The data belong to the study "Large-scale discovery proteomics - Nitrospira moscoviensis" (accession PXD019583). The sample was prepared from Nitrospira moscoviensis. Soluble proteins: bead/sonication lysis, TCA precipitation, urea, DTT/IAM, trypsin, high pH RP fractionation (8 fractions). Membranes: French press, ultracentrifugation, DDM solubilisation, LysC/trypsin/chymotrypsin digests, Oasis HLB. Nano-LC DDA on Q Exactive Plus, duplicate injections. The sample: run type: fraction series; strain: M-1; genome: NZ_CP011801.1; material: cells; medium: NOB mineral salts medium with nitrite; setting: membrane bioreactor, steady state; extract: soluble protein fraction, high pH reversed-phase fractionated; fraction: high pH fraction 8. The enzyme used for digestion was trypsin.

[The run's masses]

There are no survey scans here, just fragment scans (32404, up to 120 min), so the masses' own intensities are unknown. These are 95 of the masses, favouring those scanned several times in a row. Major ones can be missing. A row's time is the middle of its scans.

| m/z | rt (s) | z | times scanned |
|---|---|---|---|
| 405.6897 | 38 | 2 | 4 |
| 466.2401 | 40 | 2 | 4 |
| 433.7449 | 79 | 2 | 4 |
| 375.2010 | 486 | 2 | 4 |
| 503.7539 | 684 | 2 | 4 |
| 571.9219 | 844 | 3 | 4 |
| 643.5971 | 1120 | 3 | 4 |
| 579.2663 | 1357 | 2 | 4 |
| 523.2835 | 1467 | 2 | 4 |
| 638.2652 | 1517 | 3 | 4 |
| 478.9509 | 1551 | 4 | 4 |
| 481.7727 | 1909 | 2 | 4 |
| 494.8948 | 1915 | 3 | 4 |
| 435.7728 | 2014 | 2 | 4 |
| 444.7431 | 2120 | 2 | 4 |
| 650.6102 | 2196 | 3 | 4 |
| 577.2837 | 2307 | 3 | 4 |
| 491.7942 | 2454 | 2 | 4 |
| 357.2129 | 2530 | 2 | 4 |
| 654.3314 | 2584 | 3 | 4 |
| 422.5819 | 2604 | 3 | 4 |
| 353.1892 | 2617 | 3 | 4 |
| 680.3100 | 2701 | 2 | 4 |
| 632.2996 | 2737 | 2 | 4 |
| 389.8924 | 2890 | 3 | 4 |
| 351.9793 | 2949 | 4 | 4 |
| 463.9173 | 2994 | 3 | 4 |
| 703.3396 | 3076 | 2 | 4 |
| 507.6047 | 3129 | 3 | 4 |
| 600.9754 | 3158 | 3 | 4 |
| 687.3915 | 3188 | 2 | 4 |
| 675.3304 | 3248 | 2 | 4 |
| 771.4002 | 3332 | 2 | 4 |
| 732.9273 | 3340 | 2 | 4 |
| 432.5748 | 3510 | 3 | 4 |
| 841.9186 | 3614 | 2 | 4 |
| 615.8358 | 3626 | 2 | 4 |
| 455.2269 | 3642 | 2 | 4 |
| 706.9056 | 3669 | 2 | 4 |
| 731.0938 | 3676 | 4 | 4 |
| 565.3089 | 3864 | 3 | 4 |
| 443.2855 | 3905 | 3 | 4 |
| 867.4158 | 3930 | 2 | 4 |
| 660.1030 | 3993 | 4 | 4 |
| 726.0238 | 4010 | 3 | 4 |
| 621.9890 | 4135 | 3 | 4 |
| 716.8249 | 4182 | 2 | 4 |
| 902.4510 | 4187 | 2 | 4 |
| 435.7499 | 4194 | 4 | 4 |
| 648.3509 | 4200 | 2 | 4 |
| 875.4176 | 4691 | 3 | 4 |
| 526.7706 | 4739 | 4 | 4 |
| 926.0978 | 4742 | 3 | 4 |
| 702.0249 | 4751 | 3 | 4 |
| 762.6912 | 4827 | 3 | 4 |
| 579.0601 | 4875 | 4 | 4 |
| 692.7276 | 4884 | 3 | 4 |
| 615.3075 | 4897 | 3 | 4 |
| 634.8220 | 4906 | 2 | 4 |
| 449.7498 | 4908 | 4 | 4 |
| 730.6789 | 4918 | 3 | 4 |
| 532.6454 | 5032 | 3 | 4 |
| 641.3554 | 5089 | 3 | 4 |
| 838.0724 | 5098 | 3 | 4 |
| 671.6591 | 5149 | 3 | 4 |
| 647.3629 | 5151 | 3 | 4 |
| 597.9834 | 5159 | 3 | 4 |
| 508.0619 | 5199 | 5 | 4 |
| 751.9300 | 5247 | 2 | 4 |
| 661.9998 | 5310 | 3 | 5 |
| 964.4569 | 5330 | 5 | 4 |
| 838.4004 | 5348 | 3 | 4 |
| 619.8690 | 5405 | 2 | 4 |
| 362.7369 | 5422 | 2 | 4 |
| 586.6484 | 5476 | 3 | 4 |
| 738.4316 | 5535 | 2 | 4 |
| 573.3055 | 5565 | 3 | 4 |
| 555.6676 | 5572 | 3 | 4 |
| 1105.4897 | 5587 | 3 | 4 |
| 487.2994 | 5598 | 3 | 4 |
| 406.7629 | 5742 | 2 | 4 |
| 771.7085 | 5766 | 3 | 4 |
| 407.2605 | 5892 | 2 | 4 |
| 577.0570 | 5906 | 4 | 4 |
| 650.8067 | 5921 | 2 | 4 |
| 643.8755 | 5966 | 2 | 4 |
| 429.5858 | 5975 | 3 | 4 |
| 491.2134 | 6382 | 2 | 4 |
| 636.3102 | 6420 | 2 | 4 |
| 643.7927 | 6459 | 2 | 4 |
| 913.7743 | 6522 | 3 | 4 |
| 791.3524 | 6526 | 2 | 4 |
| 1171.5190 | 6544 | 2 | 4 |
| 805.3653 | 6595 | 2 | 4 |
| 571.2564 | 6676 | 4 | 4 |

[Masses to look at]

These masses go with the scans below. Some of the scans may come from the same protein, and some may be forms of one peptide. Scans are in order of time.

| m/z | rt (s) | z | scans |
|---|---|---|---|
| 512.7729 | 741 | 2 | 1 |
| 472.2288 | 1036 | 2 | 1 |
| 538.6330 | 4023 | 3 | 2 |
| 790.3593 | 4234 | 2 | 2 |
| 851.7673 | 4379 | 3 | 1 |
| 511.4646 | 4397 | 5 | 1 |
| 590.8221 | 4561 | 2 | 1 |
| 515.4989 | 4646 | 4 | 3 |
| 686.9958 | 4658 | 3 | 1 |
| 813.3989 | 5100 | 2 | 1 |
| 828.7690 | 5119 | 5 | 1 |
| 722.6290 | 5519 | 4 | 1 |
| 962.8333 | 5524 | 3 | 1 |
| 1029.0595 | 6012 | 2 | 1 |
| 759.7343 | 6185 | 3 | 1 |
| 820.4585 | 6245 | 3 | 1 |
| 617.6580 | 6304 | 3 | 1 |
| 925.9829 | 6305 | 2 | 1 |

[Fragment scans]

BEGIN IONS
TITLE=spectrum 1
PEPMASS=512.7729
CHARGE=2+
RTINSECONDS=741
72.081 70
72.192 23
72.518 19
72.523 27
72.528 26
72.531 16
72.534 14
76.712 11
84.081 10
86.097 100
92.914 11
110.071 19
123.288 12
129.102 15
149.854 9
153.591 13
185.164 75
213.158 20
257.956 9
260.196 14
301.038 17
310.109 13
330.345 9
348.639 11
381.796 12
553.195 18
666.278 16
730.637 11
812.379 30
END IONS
Fragment annotation:
260.196  y(2) +LK
812.379  y(7)
213.158  b(2) +VL
129.102  y(1)-H2O
185.164  a(2)
72.081  immonium V
84.081  immonium K-NH3
86.097  immonium L/I
110.071  immonium H
Peptide: VLDQGHDLK [probable, 90%]
Protein: DNA polymerase III subunit gamma/tau (dnaX, A0A0K2G706)

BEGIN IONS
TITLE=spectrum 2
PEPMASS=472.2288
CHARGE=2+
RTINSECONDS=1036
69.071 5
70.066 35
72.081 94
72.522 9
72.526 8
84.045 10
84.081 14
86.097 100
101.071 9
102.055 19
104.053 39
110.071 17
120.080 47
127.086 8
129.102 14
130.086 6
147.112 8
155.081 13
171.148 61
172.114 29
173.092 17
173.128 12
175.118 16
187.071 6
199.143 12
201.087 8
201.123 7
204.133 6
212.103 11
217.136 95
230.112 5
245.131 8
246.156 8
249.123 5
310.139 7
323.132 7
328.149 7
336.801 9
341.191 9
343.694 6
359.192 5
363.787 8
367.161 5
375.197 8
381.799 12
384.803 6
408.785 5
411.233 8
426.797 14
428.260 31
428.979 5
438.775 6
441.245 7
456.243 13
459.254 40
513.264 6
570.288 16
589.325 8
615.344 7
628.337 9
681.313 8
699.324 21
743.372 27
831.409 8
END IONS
Fragment annotation:
147.112  y(1) +K
359.192  y(3) +PD
456.243  y(4) +P
513.264  y(5) +G
570.288  y(6) +G
699.324  y(7) +E
245.131  b(2) +MI
129.102  y(1)-H2O
130.086  y(1)-NH3
681.313  y(7)-H2O
217.136  a(2)
212.103  int. GGP
310.139  int. PPD
367.161  int. GPPD
70.066  immonium P
84.045  immonium E-H2O
84.081  immonium K-NH3
86.097  immonium L/I
102.055  immonium E
104.053  immonium M
Peptide: MIEGGPPDK [confident, 99%]
Protein: Zinc-ribbon domain-containing protein (NITMOv2_0398, A0A0K2G7I2)

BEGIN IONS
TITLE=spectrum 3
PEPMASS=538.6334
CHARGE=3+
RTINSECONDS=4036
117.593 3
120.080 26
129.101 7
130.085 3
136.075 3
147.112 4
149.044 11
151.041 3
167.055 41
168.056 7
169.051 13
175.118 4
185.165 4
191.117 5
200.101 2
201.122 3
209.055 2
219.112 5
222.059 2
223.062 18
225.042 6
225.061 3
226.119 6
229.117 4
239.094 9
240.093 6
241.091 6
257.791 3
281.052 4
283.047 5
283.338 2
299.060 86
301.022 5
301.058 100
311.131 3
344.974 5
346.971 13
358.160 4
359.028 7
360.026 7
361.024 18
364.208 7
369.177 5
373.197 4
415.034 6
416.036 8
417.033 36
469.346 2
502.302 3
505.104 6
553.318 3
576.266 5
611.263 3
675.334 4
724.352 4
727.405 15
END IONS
Fragment annotation:
147.112  y(1) +K
502.302  y(5)
727.405  y(7) +PQ
364.208  y(7)++
219.112  b(2) +AF
576.266  b(5) +VEE
675.334  b(6) +V
129.101  y(1)-H2O
130.085  y(1)-NH3
191.117  a(2)
120.080  immonium F
Peptide: AFVEEVLVPQAQGVK [probable, 90%]
Protein: Putative 2-oxoglutarate-Fe(II) oxygenase superfamily (NITMOv2_0492, A0A0K2G7K3)

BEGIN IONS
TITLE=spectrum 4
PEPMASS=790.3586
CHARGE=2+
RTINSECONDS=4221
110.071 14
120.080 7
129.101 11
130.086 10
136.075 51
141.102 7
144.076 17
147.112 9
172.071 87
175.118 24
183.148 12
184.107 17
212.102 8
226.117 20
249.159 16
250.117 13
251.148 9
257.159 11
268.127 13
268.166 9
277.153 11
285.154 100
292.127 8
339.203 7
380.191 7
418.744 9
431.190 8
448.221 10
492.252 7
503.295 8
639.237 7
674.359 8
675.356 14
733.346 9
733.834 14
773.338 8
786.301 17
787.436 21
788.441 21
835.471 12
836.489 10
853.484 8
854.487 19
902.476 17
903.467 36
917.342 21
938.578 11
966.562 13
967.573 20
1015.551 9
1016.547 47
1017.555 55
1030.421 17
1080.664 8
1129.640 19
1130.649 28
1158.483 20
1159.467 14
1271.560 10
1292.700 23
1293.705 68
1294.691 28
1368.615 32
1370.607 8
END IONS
Fragment annotation:
175.118  y(1) +R
639.237  y(5)
786.301  y(6) +F
917.342  y(7) +M
1030.421  y(8) +L
1158.483  y(10) +GA
1271.560  y(11) +L
1368.615  y(12) +P
733.346  y(13)++ +P
212.102  b(2) +NP
292.127  b(3)-NH3
184.107  a(2)
120.080  immonium F
Peptide: NPPLGALMFSC[+57.0215]C[+57.0215]GR [confident, 99%]
Protein: FIST C-domain domain-containing protein (NITMOv2_0239, A0A0K2G6V2)

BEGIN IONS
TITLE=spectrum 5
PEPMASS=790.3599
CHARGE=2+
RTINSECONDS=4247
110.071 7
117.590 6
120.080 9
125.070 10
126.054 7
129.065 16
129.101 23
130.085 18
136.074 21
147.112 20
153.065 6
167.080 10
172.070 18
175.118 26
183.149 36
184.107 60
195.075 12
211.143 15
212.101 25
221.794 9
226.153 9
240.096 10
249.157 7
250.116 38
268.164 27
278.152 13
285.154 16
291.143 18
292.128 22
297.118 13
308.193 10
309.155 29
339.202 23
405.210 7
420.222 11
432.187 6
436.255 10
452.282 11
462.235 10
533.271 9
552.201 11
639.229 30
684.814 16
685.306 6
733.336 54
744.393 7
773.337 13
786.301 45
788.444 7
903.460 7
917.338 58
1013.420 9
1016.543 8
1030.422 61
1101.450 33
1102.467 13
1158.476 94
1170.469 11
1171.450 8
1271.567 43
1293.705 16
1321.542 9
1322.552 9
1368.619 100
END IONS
The same precursor as scan 4 and at about the same time. The peaks in common include scan 4's y(5), y(6), y(7), y(8), y(10), y(11), y(12) and y(13)++.
Fragment annotation:
175.118  y(1) +R
552.201  y(4) +C[+57.0215]C[+57.0215]G
639.229  y(5) +S
786.301  y(6) +F
917.338  y(7) +M
1030.422  y(8) +L
1101.450  y(9) +A
1158.476  y(10) +G
1271.567  y(11) +L
1368.619  y(12) +P
684.814  y(12)++
733.336  y(13)++ +P
212.101  b(2) +NP
309.155  b(3) +P
195.075  b(2)-NH3
291.143  b(3)-H2O
292.128  b(3)-NH3
405.210  b(4)-NH3
462.235  b(5)-NH3
533.271  b(6)-NH3
184.107  a(2)
129.065  int. GA
183.149  int. PL-CO
211.143  int. PL
268.164  int. PLG
308.193  int. PPL
339.202  int. PLGA
436.255  int. PPLGA
452.282  int. PLGAL
120.080  immonium F
Peptide: NPPLGALMFSC[+57.0215]C[+57.0215]GR [confident, 99%]
Protein: FIST C-domain domain-containing protein (NITMOv2_0239, A0A0K2G6V2)

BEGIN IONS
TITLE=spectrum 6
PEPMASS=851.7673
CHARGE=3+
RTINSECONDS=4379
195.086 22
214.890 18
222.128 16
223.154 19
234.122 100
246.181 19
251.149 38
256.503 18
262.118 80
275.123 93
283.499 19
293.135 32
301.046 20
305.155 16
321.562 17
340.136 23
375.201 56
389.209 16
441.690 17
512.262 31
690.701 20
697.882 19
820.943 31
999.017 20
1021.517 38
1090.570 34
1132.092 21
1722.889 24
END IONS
Fragment annotation:
293.135  y(2) +HH
1021.517  y(19)++
262.118  b(2) +NF
375.201  b(3) +L
512.262  b(4) +H
275.123  y(2)-H2O
234.122  a(2)
Peptide: NFLHGYTASLAIFAERPTGTIHH [possible, 60%]; alternatively another sequence or form [possible, 40%]
Protein: FIST C-domain domain-containing protein (NITMOv2_0239, A0A0K2G6V2), if the peptide is right

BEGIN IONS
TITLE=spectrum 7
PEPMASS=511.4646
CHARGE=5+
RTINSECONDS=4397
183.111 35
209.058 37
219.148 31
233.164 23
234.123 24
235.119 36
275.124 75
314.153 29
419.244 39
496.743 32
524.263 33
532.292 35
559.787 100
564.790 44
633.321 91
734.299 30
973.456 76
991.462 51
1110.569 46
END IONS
Fragment annotation:
524.263  y(9)++
559.787  y(10)++ +A
633.321  y(11)++ +F
991.462  b(9)
275.124  y(2)-H2O
973.456  b(9)-H2O
234.123  a(2)
Peptide: NFLHGYTASLAIFAERPTGTIHH [possible, 60%]; alternatively another sequence or form [possible, 40%]
Protein: FIST C-domain domain-containing protein (NITMOv2_0239, A0A0K2G6V2), if the peptide is right

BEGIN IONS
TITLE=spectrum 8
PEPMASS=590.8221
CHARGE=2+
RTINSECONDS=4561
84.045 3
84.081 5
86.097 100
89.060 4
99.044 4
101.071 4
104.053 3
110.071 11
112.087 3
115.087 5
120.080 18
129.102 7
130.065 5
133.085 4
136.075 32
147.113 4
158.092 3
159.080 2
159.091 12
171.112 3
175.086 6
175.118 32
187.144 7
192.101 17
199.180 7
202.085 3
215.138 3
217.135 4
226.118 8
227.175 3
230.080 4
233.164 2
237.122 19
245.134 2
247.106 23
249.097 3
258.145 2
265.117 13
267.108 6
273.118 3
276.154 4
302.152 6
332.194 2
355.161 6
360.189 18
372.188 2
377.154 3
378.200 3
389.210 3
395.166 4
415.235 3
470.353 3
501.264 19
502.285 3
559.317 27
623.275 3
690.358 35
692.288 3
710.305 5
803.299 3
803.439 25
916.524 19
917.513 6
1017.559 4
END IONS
Fragment annotation:
175.118  y(1) +R
389.210  y(3) +VD
559.317  y(5) +GL
690.358  y(6) +M
803.439  y(7) +L
916.524  y(8) +I
265.117  b(2) +YT
378.200  b(3) +I
158.092  y(1)-NH3
273.118  y(2)-NH3
372.188  y(3)-NH3
247.106  b(2)-H2O
360.189  b(3)-H2O
237.122  a(2)
171.112  int. GL
187.144  int. TI-CO
199.180  int. IL-CO
215.138  int. TI
227.175  int. IL
302.152  int. LMG
415.235  int. ILMG
86.097  immonium L/I
104.053  immonium M
112.087  immonium R-NH3
136.075  immonium Y
Peptide: YTILMGLVDR [confident, 99%]
Protein: Putative 2-oxoglutarate-Fe(II) oxygenase superfamily (NITMOv2_0492, A0A0K2G7K3)
Likely co-fragmented peptide: EHQIDSILFWPQEK (3+, m/z 590.63): y(1) 147.113, b(2) 267.108, y(2) 276.154, b(3) 395.166, y(4) 501.264, b(5) 623.275, b(6) 710.305

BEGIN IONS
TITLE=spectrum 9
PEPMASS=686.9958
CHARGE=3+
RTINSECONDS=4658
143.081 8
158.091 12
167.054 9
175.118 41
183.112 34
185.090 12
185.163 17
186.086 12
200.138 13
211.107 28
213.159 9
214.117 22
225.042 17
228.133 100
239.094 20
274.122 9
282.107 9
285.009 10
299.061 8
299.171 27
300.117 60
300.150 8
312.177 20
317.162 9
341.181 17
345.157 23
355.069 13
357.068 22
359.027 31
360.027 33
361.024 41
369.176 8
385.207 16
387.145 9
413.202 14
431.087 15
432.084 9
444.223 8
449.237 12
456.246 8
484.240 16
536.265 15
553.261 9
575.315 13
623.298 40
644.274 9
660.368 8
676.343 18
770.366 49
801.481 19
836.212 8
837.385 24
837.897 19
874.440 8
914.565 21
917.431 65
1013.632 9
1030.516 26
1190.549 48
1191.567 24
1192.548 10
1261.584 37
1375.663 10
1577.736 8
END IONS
Fragment annotation:
175.118  y(1) +R
312.177  y(2) +H
449.237  y(3) +H
536.265  y(4) +S
623.298  y(5) +S
770.366  y(6) +F
917.431  y(7) +F
1030.516  y(8) +L
1190.549  y(9) +C[+57.0215]
1261.584  y(10) +A
837.385  y(14)++
228.133  b(2) +LN
299.171  b(3) +A
158.091  y(1)-NH3
211.107  b(2)-NH3
369.176  b(4)-NH3
553.261  b(6)-NH3
200.138  a(2)
185.090  int. SP
186.086  int. NA
274.122  int. C[+57.0215]L
282.107  int. PSD-H2O
300.117  int. PSD
345.157  int. LAC[+57.0215]
413.202  int. PSDL
484.240  int. PSDLA
Peptide: LNASPSDLAC[+57.0215]LFFSSHHR [confident, 99%]
Protein: FIST C-domain domain-containing protein (NITMOv2_0239, A0A0K2G6V2)

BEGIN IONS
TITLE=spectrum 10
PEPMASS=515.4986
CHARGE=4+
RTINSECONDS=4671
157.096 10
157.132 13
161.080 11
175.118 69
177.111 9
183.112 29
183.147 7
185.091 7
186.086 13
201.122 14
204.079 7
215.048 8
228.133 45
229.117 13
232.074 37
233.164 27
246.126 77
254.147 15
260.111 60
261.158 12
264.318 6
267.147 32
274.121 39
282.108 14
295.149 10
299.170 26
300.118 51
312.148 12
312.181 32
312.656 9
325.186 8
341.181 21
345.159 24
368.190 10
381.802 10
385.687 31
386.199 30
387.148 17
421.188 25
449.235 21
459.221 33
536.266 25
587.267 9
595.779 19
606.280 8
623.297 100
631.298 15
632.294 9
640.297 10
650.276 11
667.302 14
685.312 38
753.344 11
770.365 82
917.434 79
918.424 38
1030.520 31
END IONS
The same neutral mass as scan 9, at another charge and at about the same time. Recurring here: that scan's b(3), y(1), y(3), y(4), y(5), y(6), y(7) and y(8).
Fragment annotation:
175.118  y(1) +R
449.235  y(3) +HH
536.266  y(4) +S
623.297  y(5) +S
770.365  y(6) +F
385.687  y(6)++
917.434  y(7) +F
459.221  y(7)++
1030.520  y(8) +L
595.779  y(9)++ +C[+57.0215]
631.298  y(10)++ +A
228.133  b(2) +LN
299.170  b(3) +A
386.199  b(4) +S
685.312  b(7) +PSD
295.149  y(2)-NH3
753.344  y(6)-NH3
587.267  y(9)-NH3++
368.190  b(4)-H2O
667.302  b(7)-H2O
157.096  int. SP-CO
185.091  int. SP
186.086  int. NA
201.122  int. DL-CO
204.079  int. AC[+57.0215]-CO
229.117  int. DL
232.074  int. AC[+57.0215]
233.164  int. LF-CO
246.126  int. C[+57.0215]L-CO
261.158  int. LF
274.121  int. C[+57.0215]L
282.108  int. PSD-H2O
300.118  int. PSD
345.159  int. LAC[+57.0215]
387.148  int. SPSD
421.188  int. C[+57.0215]LF
Peptide: LNASPSDLAC[+57.0215]LFFSSHHR [confident, 99%]
Protein: FIST C-domain domain-containing protein (NITMOv2_0239, A0A0K2G6V2)

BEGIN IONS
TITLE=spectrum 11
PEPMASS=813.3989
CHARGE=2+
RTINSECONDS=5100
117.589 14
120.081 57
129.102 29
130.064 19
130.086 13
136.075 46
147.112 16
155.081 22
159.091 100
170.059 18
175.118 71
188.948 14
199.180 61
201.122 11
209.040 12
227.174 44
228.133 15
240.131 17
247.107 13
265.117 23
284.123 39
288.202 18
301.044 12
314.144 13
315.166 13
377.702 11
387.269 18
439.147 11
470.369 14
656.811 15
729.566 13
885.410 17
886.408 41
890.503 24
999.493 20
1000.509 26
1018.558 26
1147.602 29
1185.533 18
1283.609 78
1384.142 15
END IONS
Fragment annotation:
175.118  y(1) +R
288.202  y(2) +I
387.269  y(3) +V
890.503  y(7)
1018.558  y(8) +Q
1147.602  y(9) +E
265.117  a(2)
120.081  immonium F
136.075  immonium Y
159.091  immonium W
Peptide: EYWEQNEFLVIR [confident, 99%]
Protein: Putative 2-oxoglutarate-Fe(II) oxygenase superfamily (NITMOv2_0492, A0A0K2G7K3)

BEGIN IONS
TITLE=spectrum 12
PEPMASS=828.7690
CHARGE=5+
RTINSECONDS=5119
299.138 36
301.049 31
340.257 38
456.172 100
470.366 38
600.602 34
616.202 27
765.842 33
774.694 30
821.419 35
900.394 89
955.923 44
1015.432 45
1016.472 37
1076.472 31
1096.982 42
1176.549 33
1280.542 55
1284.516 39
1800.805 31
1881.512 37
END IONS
Fragment annotation:
1076.472  y(8)
1280.542  y(10) +GF
765.842  y(12)++ +HI
900.394  y(15)++ +PGD
600.602  y(15)+++
1015.432  y(17)++ +TE
1096.982  y(18)++ +Y
340.257  b(3) +LLL
955.923  y(16)-H2O++
Peptide: LLLC[+57.0215]PENDPHSC[+57.0215]ALYYYTEPGDHIGFHYDTSYYK with an M+1 precursor [possible, 60%]; alternatively another sequence or form [possible, 40%]
Protein: Putative 2-oxoglutarate-Fe(II) oxygenase superfamily (NITMOv2_0492, A0A0K2G7K3), if the peptide is right

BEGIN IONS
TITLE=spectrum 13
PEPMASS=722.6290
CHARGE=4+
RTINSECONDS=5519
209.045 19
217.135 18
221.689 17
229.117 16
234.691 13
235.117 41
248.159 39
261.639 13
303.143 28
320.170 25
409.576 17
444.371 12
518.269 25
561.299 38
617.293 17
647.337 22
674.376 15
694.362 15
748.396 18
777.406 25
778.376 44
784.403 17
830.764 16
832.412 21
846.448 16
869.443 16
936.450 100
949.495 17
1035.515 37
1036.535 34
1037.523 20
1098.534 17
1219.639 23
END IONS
Fragment annotation:
248.159  y(2) +TK
647.337  y(6)
778.376  y(7) +M
1219.639  y(11)
869.443  y(16)++
320.170  b(2) +YR
936.450  b(8)
1035.515  b(9) +V
518.269  b(9)++
784.403  b(14)++
832.412  y(15)-NH3++
303.143  b(2)-NH3
229.117  b(4)-NH3++
235.117  int. PH
617.293  int. PGTFVD
Peptide: YRPGTFVDVIGQPHVVQTLMNAVDTK with an M+2 precursor [probable, 90%]
Protein: DNA polymerase III subunit gamma/tau (dnaX, A0A0K2G706)

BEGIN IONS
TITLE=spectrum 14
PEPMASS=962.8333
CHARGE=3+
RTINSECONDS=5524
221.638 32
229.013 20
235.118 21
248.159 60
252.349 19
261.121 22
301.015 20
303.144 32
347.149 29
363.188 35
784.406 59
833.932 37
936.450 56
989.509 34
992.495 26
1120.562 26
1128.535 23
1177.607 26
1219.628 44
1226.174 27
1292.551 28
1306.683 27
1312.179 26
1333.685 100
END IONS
Fragment annotation:
248.159  y(2) +TK
363.188  y(3) +D
992.495  y(9)
1120.562  y(10) +Q
1219.628  y(11) +V
936.450  b(8)
1333.685  b(12)
784.406  b(14)++ +PH
833.932  b(15)++ +V
303.144  b(2)-NH3
989.509  b(18)-NH3++
235.118  int. PH
Peptide: YRPGTFVDVIGQPHVVQTLMNAVDTK with an M+1 precursor [probable, 90%]
Protein: DNA polymerase III subunit gamma/tau (dnaX, A0A0K2G706)

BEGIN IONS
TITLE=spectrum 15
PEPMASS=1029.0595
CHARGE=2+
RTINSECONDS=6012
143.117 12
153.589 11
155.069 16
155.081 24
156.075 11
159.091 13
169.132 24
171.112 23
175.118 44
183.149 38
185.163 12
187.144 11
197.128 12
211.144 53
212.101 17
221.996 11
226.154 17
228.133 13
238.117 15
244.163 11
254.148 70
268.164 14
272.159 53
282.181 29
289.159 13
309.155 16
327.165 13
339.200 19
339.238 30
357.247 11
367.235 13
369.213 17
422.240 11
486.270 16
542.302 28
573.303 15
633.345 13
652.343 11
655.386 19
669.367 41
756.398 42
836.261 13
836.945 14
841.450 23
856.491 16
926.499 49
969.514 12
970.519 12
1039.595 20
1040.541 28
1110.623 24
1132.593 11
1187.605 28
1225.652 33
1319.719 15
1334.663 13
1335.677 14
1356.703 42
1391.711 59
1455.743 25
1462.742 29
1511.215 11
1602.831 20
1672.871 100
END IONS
Fragment annotation:
175.118  y(1) +R
289.159  y(3) +GG
542.302  y(6) +GPV
655.386  y(7) +I
841.450  y(9) +GE
969.514  y(10) +Q
1040.541  y(11) +A
1187.605  y(12) +F
1334.663  y(13) +F
1391.711  y(14) +G
1462.742  y(15) +A
1672.871  y(17) +PL
836.945  y(17)++
171.112  b(2) +LG
272.159  b(3) +T
254.148  b(3)-H2O
367.235  b(4)-H2O
143.117  a(2)
244.163  a(3)
268.164  int. IGP
282.181  int. PLA
339.200  int. PLAG
369.213  int. GTIP
486.270  int. PLAGF
970.519  y(10) 13C
1335.677  y(13) 13C
Peptide: LGTIPLAGFFAQGEIGPVGGR [confident, 99%]
Protein: FIST C-domain domain-containing protein (NITMOv2_0239, A0A0K2G6V2)

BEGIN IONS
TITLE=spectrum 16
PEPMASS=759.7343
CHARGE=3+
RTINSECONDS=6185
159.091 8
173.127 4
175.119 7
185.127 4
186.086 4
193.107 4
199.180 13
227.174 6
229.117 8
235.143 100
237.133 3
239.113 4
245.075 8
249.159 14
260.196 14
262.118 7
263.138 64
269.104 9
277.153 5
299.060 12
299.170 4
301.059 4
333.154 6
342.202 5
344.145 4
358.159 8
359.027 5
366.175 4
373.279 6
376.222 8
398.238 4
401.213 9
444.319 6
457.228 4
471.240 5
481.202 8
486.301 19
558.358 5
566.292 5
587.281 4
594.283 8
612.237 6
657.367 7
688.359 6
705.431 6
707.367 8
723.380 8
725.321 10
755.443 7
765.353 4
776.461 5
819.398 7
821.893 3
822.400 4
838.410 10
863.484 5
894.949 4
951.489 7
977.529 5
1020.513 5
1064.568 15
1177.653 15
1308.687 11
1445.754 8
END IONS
Fragment annotation:
260.196  y(2) +LK
373.279  y(3) +L
444.319  y(4) +A
558.358  y(5) +N
705.431  y(6) +F
776.461  y(7) +A
977.529  y(9) +NS
1064.568  y(10) +S
1177.653  y(11) +L
1308.687  y(12) +M
1445.754  y(13) +H
723.380  y(13)++
894.949  y(16)++ +DEV
951.489  y(17)++ +I
263.138  b(2) +VY
376.222  b(3) +I
235.143  a(2)
185.127  int. AL
186.086  int. NA
199.180  int. II-CO
227.174  int. II
229.117  int. ID
237.133  int. VH
245.075  int. DE
249.159  int. YI-CO
262.118  int. FN
269.104  int. HM
277.153  int. YI
299.170  int. NAL
333.154  int. AFN
342.202  int. IID
344.145  int. DEV
358.159  int. IDE
366.175  int. EVH
457.228  int. IDEV
471.240  int. IIDE
481.202  int. DEVH
Peptide: VYIIDEVHMLSNSAFNALLK [confident, 99%]
Protein: DNA polymerase III subunit gamma/tau (dnaX, A0A0K2G706)

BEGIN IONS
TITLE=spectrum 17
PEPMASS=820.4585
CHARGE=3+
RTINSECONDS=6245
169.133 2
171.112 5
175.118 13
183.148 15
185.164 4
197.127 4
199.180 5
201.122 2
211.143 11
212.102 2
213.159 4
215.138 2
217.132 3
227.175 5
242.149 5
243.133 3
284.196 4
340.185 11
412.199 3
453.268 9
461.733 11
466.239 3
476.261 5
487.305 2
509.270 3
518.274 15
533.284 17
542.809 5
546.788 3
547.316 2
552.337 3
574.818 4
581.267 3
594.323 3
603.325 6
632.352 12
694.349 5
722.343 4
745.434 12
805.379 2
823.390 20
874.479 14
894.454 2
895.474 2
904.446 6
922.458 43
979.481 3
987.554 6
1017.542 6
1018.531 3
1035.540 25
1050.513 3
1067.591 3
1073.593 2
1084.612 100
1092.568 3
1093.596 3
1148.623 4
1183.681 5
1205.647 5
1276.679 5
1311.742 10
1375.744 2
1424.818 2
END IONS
Fragment annotation:
175.118  y(1) +R
476.261  y(4) +GMI
533.284  y(5) +G
632.352  y(6) +V
745.434  y(7) +L
874.479  y(8) +E
987.554  y(9) +L
1084.612  y(10) +P
542.809  y(10)++
1183.681  y(11) +V
1311.742  y(13) +GA
1424.818  y(14) +L
201.122  b(2) +TV
466.239  b(5) +GHA
581.267  b(6) +D
694.349  b(7) +L
823.390  b(8) +E
412.199  b(8)++
922.458  b(9) +V
461.733  b(9)++
1035.540  b(10) +L
518.274  b(10)++
1148.623  b(11) +L
574.818  b(11)++
1205.647  b(12) +G
603.325  b(12)++
1276.679  b(13) +A
1375.744  b(14) +V
1067.591  y(10)-NH3
805.379  b(8)-H2O
904.446  b(9)-H2O
509.270  b(10)-H2O++
594.323  b(12)-H2O++
169.133  int. VP-CO
171.112  int. LG
183.148  int. PL-CO
185.164  int. VL-CO
197.127  int. VP
199.180  int. LL-CO
211.143  int. PL
213.159  int. VL
215.138  int. LE-CO
227.175  int. LL
242.149  int. LGA
243.133  int. LE
284.196  int. LLG
340.185  int. PLE
453.268  int. PLEL
552.337  int. PLELV
Peptide: TVGHADLEVLLGAVPLELVGGMIR [confident, 99%]
Protein: DNA polymerase III subunit gamma/tau (dnaX, A0A0K2G706)

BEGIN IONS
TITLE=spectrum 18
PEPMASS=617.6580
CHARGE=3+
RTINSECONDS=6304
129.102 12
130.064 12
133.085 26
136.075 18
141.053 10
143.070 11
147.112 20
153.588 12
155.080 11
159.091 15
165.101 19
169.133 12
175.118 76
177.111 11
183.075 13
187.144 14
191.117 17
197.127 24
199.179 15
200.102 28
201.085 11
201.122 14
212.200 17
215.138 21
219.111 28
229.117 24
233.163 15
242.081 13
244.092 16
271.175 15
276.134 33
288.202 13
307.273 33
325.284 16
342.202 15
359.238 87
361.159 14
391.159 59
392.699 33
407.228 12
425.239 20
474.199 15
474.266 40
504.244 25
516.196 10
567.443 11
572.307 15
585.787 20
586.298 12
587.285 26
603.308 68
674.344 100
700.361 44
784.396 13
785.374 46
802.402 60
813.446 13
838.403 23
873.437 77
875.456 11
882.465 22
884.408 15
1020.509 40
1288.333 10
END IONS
Fragment annotation:
175.118  y(1) +R
288.202  y(2) +L
359.238  y(3) +A
474.266  y(4) +D
603.308  y(5) +E
674.344  y(6) +A
802.402  y(7) +Q
873.437  y(8) +A
1020.509  y(9) +F
276.134  b(2) +FQ
391.159  b(3) +D
504.244  b(4) +L
271.175  y(2)-NH3
784.396  y(7)-H2O
785.374  y(7)-NH3
392.699  y(7)-H2O++
700.361  b(6)-H2O
813.446  b(7)-H2O
183.075  int. AE-H2O
187.144  int. LT-CO
191.117  int. FA-CO
197.127  int. LT-H2O
200.102  int. AQ
201.085  int. AE
201.122  int. DL-CO
215.138  int. LT
219.111  int. FA
229.117  int. DL
244.092  int. QD
342.202  int. DLL
Peptide: FQDLLTIFAQAEDALR [confident, 99%]
Protein: DNA polymerase III subunit gamma/tau (dnaX, A0A0K2G706)

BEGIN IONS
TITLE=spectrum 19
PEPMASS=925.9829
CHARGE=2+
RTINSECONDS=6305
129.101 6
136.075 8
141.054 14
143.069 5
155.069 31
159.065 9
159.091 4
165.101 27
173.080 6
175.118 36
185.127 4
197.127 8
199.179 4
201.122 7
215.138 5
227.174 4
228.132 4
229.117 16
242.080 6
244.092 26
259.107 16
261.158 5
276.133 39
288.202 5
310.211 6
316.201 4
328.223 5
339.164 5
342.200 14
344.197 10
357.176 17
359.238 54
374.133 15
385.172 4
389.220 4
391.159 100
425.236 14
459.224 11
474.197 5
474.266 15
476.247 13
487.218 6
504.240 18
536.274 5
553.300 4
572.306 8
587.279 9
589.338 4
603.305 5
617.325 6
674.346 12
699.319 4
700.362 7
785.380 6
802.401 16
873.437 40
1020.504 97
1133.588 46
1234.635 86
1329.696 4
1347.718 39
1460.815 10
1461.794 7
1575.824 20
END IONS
Same neutral mass as scan 18, at another charge and at about the same time. Recurring here: that scan's y(2), y(3), y(4), y(5), y(6), y(7), y(8) and y(9).
Fragment annotation:
175.118  y(1) +R
288.202  y(2) +L
359.238  y(3) +A
474.266  y(4) +D
603.305  y(5) +E
674.346  y(6) +A
802.401  y(7) +Q
873.437  y(8) +A
1020.504  y(9) +F
1133.588  y(10) +I
1234.635  y(11) +T
1347.718  y(12) +L
1460.815  y(13) +L
1575.824  y(14) +D
276.133  b(2) +FQ
391.159  b(3) +D
504.240  b(4) +L
617.325  b(5) +L
785.380  y(7)-NH3
1329.696  y(12)-H2O
259.107  b(2)-NH3
374.133  b(3)-NH3
487.218  b(4)-NH3
700.362  b(6)-H2O
476.247  a(4)
185.127  int. AL
197.127  int. LT-H2O
199.179  int. LL-CO
201.122  int. DL-CO
215.138  int. LT
227.174  int. LL
229.117  int. DL
244.092  int. QD
261.158  int. IF
310.211  int. LLT-H2O
328.223  int. LLT
342.200  int. DLL
357.176  int. QDL
Peptide: FQDLLTIFAQAEDALR [confident, 99%]
Protein: DNA polymerase III subunit gamma/tau (dnaX, A0A0K2G706)

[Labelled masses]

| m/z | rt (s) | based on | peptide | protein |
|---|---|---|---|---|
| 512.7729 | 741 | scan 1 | VLDQGHDLK | dnaX |
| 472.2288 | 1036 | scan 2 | MIEGGPPDK | Zinc-ribbon domain-containing protein (A0A0K2G7I2) |
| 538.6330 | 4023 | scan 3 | AFVEEVLVPQAQGVK | Putative 2-oxoglutarate-Fe(II) oxygenase superfamily (A0A0K2G7K3) |
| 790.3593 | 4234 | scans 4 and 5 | NPPLGALMFSC[+57.0215]C[+57.0215]GR | FIST C-domain domain-containing protein (A0A0K2G6V2) |
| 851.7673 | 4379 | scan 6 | NFLHGYTASLAIFAERPTGTIHH (uncertain) | FIST C-domain domain-containing protein (A0A0K2G6V2), if the peptide is right |
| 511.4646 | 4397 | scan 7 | NFLHGYTASLAIFAERPTGTIHH (uncertain) | FIST C-domain domain-containing protein (A0A0K2G6V2), if the peptide is right |
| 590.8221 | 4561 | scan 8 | YTILMGLVDR | Putative 2-oxoglutarate-Fe(II) oxygenase superfamily (A0A0K2G7K3) |
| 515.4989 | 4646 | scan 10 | LNASPSDLAC[+57.0215]LFFSSHHR | FIST C-domain domain-containing protein (A0A0K2G6V2) |
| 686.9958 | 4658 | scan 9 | LNASPSDLAC[+57.0215]LFFSSHHR | FIST C-domain domain-containing protein (A0A0K2G6V2) |
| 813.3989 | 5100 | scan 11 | EYWEQNEFLVIR | Putative 2-oxoglutarate-Fe(II) oxygenase superfamily (A0A0K2G7K3) |
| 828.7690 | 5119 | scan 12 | LLLC[+57.0215]PENDPHSC[+57.0215]ALYYYTEPGDHIGFHYDTSYYK with an M+1 precursor (uncertain) | Putative 2-oxoglutarate-Fe(II) oxygenase superfamily (A0A0K2G7K3), if the peptide is right |
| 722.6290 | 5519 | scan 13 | YRPGTFVDVIGQPHVVQTLMNAVDTK with an M+2 precursor | dnaX |
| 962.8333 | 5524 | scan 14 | YRPGTFVDVIGQPHVVQTLMNAVDTK with an M+1 precursor | dnaX |
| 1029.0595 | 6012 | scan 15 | LGTIPLAGFFAQGEIGPVGGR | FIST C-domain domain-containing protein (A0A0K2G6V2) |
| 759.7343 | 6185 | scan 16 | VYIIDEVHMLSNSAFNALLK | dnaX |
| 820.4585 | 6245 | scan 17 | TVGHADLEVLLGAVPLELVGGMIR | dnaX |
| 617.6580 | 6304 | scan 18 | FQDLLTIFAQAEDALR | dnaX |
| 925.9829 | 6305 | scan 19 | FQDLLTIFAQAEDALR | dnaX |

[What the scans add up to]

- Scans 1, 13, 14, 16, 17, 18 and 19: 5 peptides of DNA polymerase III subunit gamma/tau (dnaX, A0A0K2G706). These scans cover residues 10-35, 122-141, 231-254, 271-279 and 329-344 of its 592 residues.
- Scans 3, 8 and 11: 3 peptides of Putative 2-oxoglutarate-Fe(II) oxygenase superfamily (NITMOv2_0492, A0A0K2G7K3). These scans cover residues 28-39, 45-59 and 146-155 of its 252 residues. Scan 12 may belong here too.
- Scans 4, 5, 9, 10 and 15: 3 peptides of FIST C-domain domain-containing protein (NITMOv2_0239, A0A0K2G6V2). These scans cover residues 42-59, 333-346 and 365-385 of its 408 residues. Scans 6 and 7 may belong here too.